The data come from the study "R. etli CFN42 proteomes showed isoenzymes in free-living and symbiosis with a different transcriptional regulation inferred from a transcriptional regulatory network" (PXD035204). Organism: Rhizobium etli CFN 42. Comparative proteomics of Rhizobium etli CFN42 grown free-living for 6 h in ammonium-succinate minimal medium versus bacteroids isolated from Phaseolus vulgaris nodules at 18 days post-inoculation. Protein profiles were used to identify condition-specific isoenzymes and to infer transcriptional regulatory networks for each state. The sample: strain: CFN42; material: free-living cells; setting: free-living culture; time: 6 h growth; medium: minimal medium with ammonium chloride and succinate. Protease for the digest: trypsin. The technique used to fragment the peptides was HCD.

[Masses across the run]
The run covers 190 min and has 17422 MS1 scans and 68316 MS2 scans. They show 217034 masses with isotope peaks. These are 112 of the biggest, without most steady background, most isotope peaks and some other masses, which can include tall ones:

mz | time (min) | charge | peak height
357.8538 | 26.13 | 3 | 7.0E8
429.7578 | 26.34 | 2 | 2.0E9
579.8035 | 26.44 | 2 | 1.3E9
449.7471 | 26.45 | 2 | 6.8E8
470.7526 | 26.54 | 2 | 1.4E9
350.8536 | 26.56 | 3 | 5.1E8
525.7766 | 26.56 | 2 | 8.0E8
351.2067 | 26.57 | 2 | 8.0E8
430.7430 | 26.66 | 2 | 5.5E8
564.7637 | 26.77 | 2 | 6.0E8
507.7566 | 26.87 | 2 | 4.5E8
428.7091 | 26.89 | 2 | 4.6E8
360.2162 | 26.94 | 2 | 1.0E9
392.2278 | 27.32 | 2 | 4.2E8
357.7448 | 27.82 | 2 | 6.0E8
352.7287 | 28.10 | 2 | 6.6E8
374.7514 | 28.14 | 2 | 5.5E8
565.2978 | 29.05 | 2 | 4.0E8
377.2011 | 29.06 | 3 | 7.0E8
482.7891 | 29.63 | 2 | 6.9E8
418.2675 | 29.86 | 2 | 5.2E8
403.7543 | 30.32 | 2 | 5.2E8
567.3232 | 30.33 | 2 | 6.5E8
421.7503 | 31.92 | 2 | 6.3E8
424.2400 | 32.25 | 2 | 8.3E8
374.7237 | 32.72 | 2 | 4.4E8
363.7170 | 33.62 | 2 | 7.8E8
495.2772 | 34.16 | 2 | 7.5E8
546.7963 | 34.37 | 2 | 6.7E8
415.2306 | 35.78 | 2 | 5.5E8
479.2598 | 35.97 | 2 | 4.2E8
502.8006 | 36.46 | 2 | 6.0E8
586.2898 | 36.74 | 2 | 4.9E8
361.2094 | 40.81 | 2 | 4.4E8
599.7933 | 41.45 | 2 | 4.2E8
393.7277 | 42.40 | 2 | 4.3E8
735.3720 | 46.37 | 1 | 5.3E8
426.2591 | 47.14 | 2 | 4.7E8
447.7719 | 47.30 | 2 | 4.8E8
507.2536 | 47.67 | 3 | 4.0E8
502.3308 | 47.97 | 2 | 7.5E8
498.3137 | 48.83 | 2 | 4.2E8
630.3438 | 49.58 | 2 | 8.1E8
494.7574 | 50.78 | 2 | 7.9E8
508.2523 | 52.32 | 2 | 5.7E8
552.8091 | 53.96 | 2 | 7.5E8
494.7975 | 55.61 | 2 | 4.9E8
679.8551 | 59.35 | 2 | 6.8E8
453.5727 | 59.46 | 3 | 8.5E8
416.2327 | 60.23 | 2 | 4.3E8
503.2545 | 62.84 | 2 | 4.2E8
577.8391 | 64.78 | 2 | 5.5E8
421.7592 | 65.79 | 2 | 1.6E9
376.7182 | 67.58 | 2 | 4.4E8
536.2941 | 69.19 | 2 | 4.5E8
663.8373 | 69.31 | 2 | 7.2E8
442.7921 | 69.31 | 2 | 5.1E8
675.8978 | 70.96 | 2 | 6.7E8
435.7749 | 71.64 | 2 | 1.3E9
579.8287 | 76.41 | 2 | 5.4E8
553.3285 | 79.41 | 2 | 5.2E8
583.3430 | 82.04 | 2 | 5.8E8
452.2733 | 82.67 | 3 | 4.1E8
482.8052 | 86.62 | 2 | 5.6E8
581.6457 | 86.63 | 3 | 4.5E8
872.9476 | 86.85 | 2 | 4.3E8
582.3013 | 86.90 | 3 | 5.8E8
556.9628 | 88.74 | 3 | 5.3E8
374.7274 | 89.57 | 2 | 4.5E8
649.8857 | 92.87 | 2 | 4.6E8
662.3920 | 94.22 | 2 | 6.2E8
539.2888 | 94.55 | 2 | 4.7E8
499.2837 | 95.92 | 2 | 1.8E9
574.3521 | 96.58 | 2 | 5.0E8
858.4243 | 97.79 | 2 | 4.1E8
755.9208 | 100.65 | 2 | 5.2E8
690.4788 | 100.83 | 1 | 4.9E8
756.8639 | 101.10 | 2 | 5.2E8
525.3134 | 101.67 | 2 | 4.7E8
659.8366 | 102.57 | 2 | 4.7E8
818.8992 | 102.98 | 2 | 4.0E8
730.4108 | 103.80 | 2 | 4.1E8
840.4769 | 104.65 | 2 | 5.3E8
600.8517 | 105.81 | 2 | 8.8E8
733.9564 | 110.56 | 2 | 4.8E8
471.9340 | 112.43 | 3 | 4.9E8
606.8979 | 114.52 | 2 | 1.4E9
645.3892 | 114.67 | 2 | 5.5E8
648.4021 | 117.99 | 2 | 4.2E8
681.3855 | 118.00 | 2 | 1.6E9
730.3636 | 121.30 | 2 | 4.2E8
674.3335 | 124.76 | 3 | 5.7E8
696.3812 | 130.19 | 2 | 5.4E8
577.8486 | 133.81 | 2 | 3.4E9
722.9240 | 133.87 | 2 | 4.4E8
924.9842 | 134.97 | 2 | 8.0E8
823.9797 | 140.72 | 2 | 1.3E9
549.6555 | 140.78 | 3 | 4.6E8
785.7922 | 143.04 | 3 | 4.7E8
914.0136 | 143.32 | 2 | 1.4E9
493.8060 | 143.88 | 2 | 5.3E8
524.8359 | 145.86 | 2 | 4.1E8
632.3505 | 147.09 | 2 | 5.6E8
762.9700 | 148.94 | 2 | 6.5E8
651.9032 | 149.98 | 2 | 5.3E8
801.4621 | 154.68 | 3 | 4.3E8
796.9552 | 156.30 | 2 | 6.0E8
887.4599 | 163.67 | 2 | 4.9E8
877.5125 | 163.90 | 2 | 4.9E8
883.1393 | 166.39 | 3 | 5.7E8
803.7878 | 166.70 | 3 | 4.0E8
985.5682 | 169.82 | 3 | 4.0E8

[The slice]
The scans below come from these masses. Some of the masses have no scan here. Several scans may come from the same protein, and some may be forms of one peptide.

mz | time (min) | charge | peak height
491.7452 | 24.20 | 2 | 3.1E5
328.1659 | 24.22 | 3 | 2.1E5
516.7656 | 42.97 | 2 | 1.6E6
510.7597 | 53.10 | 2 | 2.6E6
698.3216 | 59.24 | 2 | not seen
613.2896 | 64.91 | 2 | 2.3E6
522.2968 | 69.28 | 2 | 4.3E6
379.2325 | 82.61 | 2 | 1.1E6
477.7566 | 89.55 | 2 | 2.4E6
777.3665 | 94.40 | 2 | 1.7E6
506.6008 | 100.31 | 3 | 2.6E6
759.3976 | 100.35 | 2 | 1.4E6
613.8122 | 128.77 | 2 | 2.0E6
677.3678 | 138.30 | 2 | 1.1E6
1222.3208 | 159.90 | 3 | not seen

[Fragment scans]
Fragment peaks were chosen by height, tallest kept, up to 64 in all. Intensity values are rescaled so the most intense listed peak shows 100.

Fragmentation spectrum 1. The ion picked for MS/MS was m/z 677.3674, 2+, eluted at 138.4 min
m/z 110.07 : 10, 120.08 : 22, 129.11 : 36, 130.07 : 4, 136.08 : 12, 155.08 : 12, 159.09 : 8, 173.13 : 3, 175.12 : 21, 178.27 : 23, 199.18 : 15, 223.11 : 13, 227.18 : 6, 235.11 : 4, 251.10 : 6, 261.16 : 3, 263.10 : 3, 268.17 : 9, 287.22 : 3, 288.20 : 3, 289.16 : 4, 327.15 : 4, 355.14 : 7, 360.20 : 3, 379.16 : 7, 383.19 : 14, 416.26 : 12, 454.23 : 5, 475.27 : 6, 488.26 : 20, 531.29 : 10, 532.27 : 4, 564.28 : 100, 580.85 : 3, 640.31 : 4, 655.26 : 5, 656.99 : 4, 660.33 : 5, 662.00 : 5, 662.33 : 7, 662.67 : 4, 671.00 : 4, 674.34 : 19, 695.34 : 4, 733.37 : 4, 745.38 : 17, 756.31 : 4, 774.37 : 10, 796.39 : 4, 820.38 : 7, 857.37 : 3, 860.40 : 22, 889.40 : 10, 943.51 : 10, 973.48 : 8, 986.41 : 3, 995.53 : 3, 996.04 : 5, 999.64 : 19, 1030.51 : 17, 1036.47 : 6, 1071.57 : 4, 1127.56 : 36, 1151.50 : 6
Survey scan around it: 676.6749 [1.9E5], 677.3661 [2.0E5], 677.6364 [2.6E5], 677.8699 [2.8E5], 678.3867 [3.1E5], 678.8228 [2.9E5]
Annotated peaks:
ion	m/z
int. PG	155.08
imm. W	159.09
y1	175.12
a2	199.18
b2	227.18
int. LPG	268.17
y3	360.20
int. PGLD	383.19
int. PGLDA	454.23
y5	488.26
y11^2	564.28
int. PGLDAW	640.31
y6	674.34
y7	745.38
y8	860.40
y9	973.48
y10	1030.51
y11	1127.56
Interpretation: LLPGLDAWGAGQR [confident, 99%]

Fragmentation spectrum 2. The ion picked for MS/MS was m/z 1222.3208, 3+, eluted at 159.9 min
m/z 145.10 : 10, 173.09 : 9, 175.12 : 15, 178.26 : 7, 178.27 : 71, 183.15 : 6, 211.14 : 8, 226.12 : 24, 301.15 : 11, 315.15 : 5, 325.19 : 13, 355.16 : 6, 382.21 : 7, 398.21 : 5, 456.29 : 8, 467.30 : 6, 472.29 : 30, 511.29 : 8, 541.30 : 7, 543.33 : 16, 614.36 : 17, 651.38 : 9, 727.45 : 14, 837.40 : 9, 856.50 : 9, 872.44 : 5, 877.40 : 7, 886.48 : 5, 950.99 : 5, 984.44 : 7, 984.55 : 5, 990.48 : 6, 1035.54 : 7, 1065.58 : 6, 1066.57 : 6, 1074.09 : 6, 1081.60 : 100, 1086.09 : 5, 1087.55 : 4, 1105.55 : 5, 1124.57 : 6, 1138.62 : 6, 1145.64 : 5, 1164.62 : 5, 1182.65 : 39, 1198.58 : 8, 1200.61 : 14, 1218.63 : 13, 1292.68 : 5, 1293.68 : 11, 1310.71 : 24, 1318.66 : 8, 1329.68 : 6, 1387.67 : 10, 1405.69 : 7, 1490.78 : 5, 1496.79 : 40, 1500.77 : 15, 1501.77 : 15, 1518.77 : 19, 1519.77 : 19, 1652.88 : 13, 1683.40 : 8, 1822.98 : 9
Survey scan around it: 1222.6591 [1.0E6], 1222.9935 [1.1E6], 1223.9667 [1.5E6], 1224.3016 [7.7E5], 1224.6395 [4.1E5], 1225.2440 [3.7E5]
Annotated peaks:
ion	m/z
a2	145.10
b2	173.09
y1	175.12
int. PI-CO	183.15
int. PI	211.14
int. QP	226.12
b3	301.15
int. WQ	315.15
int. PQV	325.19
int. PQE	355.16
int. PQVG	382.21
b4	398.21
y4	472.29
b5	511.29
y10^2	541.30
y5	543.33
y6	614.36
y7	727.45
y8	856.50
b16^2	872.44
y9	984.55
b20^2	1035.54
y20-NH3^2	1065.58
y20^2	1074.09
y10	1081.60
b10	1124.57
y11	1182.65
y12-NH3	1293.68
y12	1310.71
b12	1318.66
b13-H2O	1387.67
b13	1405.69
a14	1490.78
y13	1496.79
b14-H2O	1500.77
b14-H2O 13C	1501.77
b14	1518.77
b14 13C	1519.77
y15	1652.88
y17	1822.98
Interpretation: TAQPIITFHDGHSIPQVGLGVWQTPQEIAAPTVR [fairly confident, 90%]

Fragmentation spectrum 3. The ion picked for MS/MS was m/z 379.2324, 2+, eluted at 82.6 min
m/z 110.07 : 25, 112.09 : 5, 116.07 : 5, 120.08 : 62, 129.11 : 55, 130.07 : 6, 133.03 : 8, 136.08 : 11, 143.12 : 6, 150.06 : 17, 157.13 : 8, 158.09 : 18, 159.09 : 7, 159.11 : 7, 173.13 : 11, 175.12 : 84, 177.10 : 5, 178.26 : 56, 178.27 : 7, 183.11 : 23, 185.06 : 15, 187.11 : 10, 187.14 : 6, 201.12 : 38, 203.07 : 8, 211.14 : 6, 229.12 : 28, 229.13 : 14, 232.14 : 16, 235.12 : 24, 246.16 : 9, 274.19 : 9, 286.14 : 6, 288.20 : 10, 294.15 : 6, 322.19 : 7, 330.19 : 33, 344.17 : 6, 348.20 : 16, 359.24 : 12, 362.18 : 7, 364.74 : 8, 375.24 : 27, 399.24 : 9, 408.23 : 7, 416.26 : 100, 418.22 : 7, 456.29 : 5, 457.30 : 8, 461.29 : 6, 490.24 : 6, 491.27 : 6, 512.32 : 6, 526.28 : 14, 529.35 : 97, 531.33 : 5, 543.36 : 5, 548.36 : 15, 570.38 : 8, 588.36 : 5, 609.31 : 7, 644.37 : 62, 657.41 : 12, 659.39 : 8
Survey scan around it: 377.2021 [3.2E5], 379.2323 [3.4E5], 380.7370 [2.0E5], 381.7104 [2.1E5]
Annotated peaks:
ion	m/z
imm. R-NH3	112.09
y1-NH3	158.09
y1	175.12
a2	201.12
b2	229.12
y2-NH3	229.13
y2	246.16
int. DIG	286.14
y3	359.24
y4-NH3	399.24
y4	416.26
y5-NH3	512.32
y5	529.35
y6	644.37
Interpretation: LDIGIAR [confident, 98%]

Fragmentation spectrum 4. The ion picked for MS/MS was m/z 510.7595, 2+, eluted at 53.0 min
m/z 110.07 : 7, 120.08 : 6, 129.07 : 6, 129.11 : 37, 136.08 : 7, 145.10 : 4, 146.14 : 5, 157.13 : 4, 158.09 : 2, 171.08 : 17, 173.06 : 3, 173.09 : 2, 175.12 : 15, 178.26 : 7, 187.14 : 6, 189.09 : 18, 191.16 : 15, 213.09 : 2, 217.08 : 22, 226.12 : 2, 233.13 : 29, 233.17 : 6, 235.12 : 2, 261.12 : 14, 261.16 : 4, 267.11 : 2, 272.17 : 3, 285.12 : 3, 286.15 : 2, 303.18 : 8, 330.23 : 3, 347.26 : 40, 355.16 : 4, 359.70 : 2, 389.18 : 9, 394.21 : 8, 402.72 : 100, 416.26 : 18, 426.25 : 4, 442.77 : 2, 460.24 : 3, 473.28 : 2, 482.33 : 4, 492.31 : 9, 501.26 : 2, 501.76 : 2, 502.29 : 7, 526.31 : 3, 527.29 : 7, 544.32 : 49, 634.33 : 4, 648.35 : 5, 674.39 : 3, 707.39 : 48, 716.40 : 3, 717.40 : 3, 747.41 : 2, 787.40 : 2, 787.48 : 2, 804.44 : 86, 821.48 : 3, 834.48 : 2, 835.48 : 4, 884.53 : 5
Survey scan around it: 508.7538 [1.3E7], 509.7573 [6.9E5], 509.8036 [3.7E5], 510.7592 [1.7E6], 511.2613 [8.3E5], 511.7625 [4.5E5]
Annotated peaks:
ion	m/z
imm. Y	136.08
y1-NH3	158.09
y1	175.12
a2	189.09
int. DP	213.09
b2	217.08
int. PY-CO	233.13
int. PY	261.12
y2-NH3	286.15
y2	303.18
int. PYQ	389.18
y6-NH3^2	394.21
y6^2	402.72
y3	416.26
y7^2	460.24
precursor-H2O^2	501.76
y4-H2O	526.31
y4-NH3	527.29
y4	544.32
y5	707.39
y6	804.44
Interpretation: TDPYQLQR [confident, 99%]

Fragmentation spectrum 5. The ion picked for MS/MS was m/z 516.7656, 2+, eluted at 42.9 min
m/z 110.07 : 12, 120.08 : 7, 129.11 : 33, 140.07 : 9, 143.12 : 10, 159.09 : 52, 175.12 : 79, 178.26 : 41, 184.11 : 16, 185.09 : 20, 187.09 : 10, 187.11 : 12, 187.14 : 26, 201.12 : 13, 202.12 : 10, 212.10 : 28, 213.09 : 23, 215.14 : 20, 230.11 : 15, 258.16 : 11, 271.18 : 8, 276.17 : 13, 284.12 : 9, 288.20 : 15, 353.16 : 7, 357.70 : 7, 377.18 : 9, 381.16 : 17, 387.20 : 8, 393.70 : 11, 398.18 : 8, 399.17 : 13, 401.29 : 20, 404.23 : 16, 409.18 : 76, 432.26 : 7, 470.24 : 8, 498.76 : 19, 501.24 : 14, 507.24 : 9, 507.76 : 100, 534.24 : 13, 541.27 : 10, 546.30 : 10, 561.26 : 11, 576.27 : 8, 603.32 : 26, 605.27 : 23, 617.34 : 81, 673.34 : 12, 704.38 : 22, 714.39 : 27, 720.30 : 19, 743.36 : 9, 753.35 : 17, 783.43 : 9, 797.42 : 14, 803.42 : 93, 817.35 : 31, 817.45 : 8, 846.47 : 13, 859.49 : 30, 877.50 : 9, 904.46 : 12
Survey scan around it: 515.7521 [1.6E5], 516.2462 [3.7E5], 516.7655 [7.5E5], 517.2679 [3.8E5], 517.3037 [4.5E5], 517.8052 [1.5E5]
Annotated peaks:
ion	m/z
imm. W	159.09
y1	175.12
a2	202.12
b2-H2O	212.10
b2-NH3	213.09
b2	230.11
y2	276.17
y3-NH3	387.20
y6-NH3^2	393.70
b3-H2O	398.18
b3-NH3	399.17
y3	404.23
y4-NH3	501.24
precursor-H2O^2	507.76
y5	617.34
y6	803.42
y7	904.46
Interpretation: QTWVNQTR [confident, 99%]

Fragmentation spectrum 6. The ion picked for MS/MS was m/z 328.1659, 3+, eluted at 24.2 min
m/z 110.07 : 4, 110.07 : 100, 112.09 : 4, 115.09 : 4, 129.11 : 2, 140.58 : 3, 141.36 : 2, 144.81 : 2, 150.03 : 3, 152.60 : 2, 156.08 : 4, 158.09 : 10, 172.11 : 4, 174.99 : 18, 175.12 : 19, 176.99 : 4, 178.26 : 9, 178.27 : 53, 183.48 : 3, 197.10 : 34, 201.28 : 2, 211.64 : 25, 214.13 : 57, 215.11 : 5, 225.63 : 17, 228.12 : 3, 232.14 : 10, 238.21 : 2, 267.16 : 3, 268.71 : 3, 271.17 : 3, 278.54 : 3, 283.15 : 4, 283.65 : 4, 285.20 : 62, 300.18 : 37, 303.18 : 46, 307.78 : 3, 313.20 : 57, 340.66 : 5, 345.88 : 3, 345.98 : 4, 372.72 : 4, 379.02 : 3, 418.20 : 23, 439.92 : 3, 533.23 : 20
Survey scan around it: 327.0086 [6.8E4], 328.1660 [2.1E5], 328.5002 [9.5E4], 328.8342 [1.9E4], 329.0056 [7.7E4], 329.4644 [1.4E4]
Annotated peaks:
ion	m/z
imm. H	110.07
imm. R-NH3	112.09
y1-NH3	158.09
y1	175.12
b2-NH3	197.10
b2	214.13
y2-NH3	215.11
b4^2	225.63
y2	232.14
a3	285.20
y3	303.18
b3	313.20
b6^2	340.66
y4	418.20
y5	533.23
Interpretation: RGVHDDAGR [confident, 99%]

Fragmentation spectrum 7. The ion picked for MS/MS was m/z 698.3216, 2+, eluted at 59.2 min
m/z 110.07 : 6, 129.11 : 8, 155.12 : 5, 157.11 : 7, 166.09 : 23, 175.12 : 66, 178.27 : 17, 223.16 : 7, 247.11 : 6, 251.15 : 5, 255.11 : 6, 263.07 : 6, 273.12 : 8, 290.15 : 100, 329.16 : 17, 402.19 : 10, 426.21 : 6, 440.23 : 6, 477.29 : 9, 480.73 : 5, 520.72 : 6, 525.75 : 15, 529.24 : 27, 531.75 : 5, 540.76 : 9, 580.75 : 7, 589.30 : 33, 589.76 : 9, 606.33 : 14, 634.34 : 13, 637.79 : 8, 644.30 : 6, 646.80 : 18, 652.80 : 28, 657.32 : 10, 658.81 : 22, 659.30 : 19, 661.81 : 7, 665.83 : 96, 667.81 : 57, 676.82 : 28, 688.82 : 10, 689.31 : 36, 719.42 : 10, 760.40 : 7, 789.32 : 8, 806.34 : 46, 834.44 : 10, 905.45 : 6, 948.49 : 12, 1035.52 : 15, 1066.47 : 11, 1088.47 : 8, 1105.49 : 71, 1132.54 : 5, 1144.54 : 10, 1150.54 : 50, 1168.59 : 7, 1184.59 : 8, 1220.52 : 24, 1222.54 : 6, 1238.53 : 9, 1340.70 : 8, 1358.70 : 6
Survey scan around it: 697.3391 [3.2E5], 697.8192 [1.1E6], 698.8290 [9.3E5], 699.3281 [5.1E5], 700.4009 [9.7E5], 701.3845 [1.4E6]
Annotated peaks:
ion	m/z
y1-H2O	157.11
y1	175.12
y2-NH3	273.12
y2	290.15
b3	329.16
y5	589.30
precursor-H2O^2	688.82
precursor-NH3^2	689.31
b7-NH3	789.32
b7	806.34
y9	1066.47
b10-NH3	1088.47
b10	1105.49
b11	1220.52
y11	1238.53
Interpretation: RGDTNFDIADDR via the M+1 peak [leaning, 80%]; anything else [doubtful, 20%]

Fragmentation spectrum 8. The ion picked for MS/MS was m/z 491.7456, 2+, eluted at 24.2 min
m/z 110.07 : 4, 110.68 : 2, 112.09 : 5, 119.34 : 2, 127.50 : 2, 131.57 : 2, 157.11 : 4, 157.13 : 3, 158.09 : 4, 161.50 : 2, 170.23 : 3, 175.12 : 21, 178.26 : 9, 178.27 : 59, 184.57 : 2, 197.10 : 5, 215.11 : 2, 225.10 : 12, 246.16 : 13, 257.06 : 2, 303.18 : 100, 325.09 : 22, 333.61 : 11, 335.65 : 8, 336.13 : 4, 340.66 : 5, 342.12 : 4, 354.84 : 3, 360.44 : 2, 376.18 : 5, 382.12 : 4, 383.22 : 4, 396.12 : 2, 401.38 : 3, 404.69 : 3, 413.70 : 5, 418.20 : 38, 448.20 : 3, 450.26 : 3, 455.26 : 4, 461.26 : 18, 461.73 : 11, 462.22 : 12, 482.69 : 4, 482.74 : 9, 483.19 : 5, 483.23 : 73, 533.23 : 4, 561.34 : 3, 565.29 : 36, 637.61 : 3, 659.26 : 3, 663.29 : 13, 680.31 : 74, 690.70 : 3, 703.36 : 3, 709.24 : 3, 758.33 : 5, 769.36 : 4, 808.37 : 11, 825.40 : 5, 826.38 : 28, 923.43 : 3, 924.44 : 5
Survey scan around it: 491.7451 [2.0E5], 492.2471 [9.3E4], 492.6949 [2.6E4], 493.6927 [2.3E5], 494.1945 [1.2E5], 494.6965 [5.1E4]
The same neutral mass as scan 6, at another charge and at about the same time. Shared peaks include that scan's b6^2, y1, y3, y4 and y5.
Annotated peaks:
ion	m/z
imm. H	110.07
imm. R-NH3	112.09
y1-H2O	157.11
y1-NH3	158.09
y1	175.12
b2-NH3	197.10
y2-NH3	215.11
y3	303.18
y6^2	335.65
b6^2	340.66
b7^2	376.18
b8^2	404.69
y8^2	413.70
y4	418.20
b4	450.26
precursor-H2O^2	482.74
precursor-NH3^2	483.23
y5	533.23
b5	565.29
b6-NH3	663.29
b6	680.31
y7	769.36
b8	808.37
y8	826.38
Interpretation: RGVHDDAGR [confident, 99%]

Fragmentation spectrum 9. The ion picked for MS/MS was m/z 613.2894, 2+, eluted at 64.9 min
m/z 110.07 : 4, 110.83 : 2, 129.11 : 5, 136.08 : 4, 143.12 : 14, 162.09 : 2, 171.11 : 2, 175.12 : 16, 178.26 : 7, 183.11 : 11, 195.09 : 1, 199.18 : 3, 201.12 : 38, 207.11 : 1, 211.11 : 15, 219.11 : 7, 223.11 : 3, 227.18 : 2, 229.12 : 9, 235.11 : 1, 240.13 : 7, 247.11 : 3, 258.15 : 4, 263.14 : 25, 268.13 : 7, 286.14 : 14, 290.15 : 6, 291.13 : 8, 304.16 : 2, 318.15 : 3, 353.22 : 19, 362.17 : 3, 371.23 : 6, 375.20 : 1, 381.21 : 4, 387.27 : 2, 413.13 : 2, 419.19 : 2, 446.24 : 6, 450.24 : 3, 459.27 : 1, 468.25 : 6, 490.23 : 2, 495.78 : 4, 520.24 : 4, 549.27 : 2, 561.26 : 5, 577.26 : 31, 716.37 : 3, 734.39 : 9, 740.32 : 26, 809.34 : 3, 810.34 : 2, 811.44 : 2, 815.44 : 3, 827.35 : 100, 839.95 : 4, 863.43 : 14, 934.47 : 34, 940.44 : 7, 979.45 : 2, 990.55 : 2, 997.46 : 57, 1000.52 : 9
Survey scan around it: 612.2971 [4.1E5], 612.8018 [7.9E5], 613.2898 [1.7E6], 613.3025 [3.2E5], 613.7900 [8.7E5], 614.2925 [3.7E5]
Annotated peaks:
ion	m/z
imm. Y	136.08
int. GI-CO	143.12
int. GI	171.11
y1	175.12
a2	201.12
b2-H2O	211.11
b2	229.12
a3	258.15
b3-H2O	268.13
b3	286.14
y2	290.15
b4-H2O	381.21
y3	419.19
b5-H2O	468.25
y9-H2O^2	490.23
y4	520.24
y5	577.26
y6	740.32
y7-H2O	809.34
y7	827.35
y8	940.44
y9-H2O	979.45
y9	997.46
Interpretation: EVGISYGTEDR [confident, 99%]

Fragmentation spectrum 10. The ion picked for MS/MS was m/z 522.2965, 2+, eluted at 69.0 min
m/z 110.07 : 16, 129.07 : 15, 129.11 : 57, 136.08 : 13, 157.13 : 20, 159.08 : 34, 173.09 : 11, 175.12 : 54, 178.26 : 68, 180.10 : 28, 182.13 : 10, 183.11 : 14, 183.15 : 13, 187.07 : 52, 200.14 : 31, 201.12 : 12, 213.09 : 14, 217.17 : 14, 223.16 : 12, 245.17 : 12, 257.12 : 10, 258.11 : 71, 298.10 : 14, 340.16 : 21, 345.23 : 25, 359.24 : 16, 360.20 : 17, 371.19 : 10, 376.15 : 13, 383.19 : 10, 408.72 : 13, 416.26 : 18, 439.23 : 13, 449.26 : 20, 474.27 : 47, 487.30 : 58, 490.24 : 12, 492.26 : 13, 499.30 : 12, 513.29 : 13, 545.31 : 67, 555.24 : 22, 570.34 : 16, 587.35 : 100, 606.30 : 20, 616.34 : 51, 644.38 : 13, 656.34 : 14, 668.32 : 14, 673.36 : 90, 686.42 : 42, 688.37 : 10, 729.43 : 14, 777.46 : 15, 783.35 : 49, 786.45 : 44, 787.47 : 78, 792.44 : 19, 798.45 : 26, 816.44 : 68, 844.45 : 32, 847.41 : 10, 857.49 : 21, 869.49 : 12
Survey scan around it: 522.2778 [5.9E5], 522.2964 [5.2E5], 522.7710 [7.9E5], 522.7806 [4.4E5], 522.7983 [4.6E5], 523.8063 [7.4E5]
Annotated peaks:
ion	m/z
b2	129.07
y1	175.12
b3	257.12
b4-H2O	340.16
y3	345.23
b5-H2O	439.23
y8-H2O^2	449.26
y4	474.27
precursor-H2O^2	513.29
y5	587.35
y6	686.42
y7	787.47
Interpretation: GAQTVIEAVR [confident, 99%]
Likely co-fragmented peptide: EADLEAAVAR (2+), giving y4 416.26, y5 487.30, y6 616.34, y7 729.43, y8 844.45

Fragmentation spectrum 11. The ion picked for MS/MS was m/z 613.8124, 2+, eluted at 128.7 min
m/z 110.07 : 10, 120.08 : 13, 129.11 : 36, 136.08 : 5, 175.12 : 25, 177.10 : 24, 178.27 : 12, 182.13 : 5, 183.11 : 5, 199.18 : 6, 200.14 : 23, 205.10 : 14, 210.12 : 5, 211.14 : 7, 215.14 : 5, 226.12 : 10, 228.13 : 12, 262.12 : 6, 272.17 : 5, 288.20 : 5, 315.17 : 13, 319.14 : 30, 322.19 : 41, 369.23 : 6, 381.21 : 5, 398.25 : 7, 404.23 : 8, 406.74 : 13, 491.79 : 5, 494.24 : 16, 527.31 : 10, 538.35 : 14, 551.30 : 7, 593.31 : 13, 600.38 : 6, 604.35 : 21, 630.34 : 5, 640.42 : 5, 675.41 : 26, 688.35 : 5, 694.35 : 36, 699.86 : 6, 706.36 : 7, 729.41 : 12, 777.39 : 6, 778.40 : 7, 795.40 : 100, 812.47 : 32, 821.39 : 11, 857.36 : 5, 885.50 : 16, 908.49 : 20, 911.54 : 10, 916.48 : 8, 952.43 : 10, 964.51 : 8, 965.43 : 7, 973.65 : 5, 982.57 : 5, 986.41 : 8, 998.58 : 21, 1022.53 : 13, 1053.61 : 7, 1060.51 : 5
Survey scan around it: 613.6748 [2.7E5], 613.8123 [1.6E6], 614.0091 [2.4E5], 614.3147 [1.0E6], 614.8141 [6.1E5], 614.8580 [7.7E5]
Annotated peaks:
ion	m/z
imm. F	120.08
y1	175.12
a2	177.10
int. NI-CO	200.14
b2	205.10
int. IT	215.14
int. NI	228.13
int. FN	262.12
b3	319.14
y2	322.19
y4	494.24
y5	593.31
y6	694.35
y7-H2O	777.39
y7	795.40
y8	908.49
y9	1022.53
Interpretation: GFNITTVGDFR [confident, 99%]

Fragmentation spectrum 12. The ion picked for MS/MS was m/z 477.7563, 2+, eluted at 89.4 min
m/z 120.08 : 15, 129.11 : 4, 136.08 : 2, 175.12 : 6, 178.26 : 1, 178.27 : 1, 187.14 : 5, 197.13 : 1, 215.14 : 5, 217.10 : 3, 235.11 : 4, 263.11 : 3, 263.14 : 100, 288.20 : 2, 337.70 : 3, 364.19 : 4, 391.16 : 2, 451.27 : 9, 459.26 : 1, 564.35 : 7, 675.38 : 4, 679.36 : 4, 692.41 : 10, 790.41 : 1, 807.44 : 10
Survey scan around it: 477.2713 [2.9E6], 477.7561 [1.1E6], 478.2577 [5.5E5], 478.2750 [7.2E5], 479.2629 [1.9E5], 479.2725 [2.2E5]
Annotated peaks:
ion	m/z
imm. F	120.08
imm. Y	136.08
y1	175.12
a2	235.11
b2	263.11
y2	288.20
b3	391.16
y3	451.27
y4	564.35
y5-NH3	675.38
y5	692.41
y6-NH3	790.41
y6	807.44
Interpretation: FDQIYIR [confident, 99%]

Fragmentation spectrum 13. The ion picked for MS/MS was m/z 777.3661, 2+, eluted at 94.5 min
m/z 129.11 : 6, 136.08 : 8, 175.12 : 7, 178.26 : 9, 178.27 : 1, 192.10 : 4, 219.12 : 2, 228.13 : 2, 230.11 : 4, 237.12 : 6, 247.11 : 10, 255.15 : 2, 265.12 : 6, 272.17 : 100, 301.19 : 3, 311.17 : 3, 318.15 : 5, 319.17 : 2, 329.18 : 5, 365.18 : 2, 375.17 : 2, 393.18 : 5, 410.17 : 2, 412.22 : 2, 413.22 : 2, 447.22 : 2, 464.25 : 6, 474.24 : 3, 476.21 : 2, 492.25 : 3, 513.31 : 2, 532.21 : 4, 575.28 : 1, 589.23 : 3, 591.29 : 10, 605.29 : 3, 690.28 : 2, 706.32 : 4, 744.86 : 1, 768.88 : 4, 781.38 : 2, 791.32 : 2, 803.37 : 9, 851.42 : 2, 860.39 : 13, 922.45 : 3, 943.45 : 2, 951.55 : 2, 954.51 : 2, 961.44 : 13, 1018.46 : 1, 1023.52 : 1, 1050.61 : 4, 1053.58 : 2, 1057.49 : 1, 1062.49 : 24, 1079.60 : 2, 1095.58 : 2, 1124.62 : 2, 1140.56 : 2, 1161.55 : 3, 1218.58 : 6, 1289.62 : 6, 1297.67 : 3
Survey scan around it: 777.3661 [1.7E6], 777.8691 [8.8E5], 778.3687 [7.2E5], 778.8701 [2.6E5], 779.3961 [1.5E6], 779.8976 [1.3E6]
Annotated peaks:
ion	m/z
imm. Y	136.08
y1	175.12
int. AGV	228.13
int. TAG	230.11
a2	237.12
b2-H2O	247.11
y2-NH3	255.15
b2	265.12
y2	272.17
b3-H2O	318.15
int. TAGV	329.18
a4	365.18
b4-H2O	375.17
b4	393.18
a5	464.25
b5-H2O	474.24
b5	492.25
int. PN[+0.9840]GFD	532.21
b6-H2O	575.28
y5	591.29
y6	706.32
y7	803.37
y8	860.39
y9	961.44
y10	1062.49
y11	1161.55
y12	1218.58
y13	1289.62
Interpretation: YTAGVTTGPN[+0.9840]GFDPR [confident, 99%]

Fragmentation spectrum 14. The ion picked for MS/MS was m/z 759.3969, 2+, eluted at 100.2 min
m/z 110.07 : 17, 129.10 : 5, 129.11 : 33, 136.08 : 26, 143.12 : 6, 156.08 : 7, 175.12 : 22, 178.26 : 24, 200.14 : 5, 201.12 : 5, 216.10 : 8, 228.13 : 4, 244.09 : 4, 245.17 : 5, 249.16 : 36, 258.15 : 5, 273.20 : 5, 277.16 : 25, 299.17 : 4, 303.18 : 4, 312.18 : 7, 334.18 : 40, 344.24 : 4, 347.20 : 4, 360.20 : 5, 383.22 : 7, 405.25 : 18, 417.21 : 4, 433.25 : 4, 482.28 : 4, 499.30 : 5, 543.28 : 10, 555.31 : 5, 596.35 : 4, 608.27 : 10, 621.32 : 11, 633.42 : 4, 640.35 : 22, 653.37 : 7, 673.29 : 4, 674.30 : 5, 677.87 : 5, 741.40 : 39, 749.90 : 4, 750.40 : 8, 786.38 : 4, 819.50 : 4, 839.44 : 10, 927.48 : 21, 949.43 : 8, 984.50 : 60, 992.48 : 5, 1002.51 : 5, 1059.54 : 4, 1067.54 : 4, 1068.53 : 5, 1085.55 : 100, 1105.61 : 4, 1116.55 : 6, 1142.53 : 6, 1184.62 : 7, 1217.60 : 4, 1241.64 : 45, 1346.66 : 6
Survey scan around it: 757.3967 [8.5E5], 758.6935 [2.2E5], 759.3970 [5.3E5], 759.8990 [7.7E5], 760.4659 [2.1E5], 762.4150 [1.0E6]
Annotated peaks:
ion	m/z
imm. H	110.07
imm. Y	136.08
y1	175.12
int. VT	201.12
a2	249.16
int. GVT	258.15
b2	277.16
y2	312.18
b3	334.18
y3	383.22
a4	405.25
b4	433.25
y4	482.28
y10^2	543.28
y12^2	621.32
y6	640.35
y13^2	677.87
y7	741.40
precursor-H2O^2	750.40
y8	927.48
y9	984.50
y10-H2O	1067.54
y10-NH3	1068.53
y10	1085.55
y11	1184.62
y12	1241.64
Interpretation: YLGVTGWTGTVAHR [confident, 99%]

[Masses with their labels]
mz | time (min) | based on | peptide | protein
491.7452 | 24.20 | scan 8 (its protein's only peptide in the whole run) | RGVHDDAGR | Probable glycosyltransferase protein (Q2KDI9) (rests on one peptide)
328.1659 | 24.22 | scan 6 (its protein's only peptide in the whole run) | RGVHDDAGR | Probable glycosyltransferase protein (Q2KDI9) (rests on one peptide)
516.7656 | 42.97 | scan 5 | QTWVNQTR | fhuA
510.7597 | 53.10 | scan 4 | TDPYQLQR | fhuA
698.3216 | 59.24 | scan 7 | RGDTNFDIADDR via the M+1 peak (uncertain) | fhuA, if the peptide is right
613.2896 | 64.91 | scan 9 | EVGISYGTEDR | fhuA
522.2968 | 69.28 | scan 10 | GAQTVIEAVR | fhuA
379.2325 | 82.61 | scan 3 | LDIGIAR | Probable monooxygenase protein (Q2K174)
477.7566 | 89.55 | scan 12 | FDQIYIR | fhuA
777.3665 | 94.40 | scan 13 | YTAGVTTGPN[+0.9840]GFDPR | fhuA
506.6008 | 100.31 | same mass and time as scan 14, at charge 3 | YLGVTGWTGTVAHR | fhuA
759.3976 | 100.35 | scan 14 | YLGVTGWTGTVAHR | fhuA
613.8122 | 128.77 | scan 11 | GFNITTVGDFR | fhuA
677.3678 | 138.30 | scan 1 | LLPGLDAWGAGQR | Probable monooxygenase protein (Q2K174)
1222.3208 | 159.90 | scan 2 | TAQPIITFHDGHSIPQVGLGVWQTPQEIAAPTVR | Probable oxidoreductase protein, aldo/keto reductase family (Q2K375)

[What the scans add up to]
- Scans 1 and 3: 2 peptides of Probable monooxygenase protein (RHE_PC00025, Q2K174). These scans cover residues 102-108 and 118-130 of its 346 residues.
- Scans 4, 5, 9, 10, 11, 12, 13 and 14: 8 peptides of Ferrichrome-iron transporter, receptor protein (fhuA, Q2JYH7). These scans cover residues 103-145, 160-167, 202-212, 342-355 and 461-468 of its 724 residues. Scan 7 may belong here too.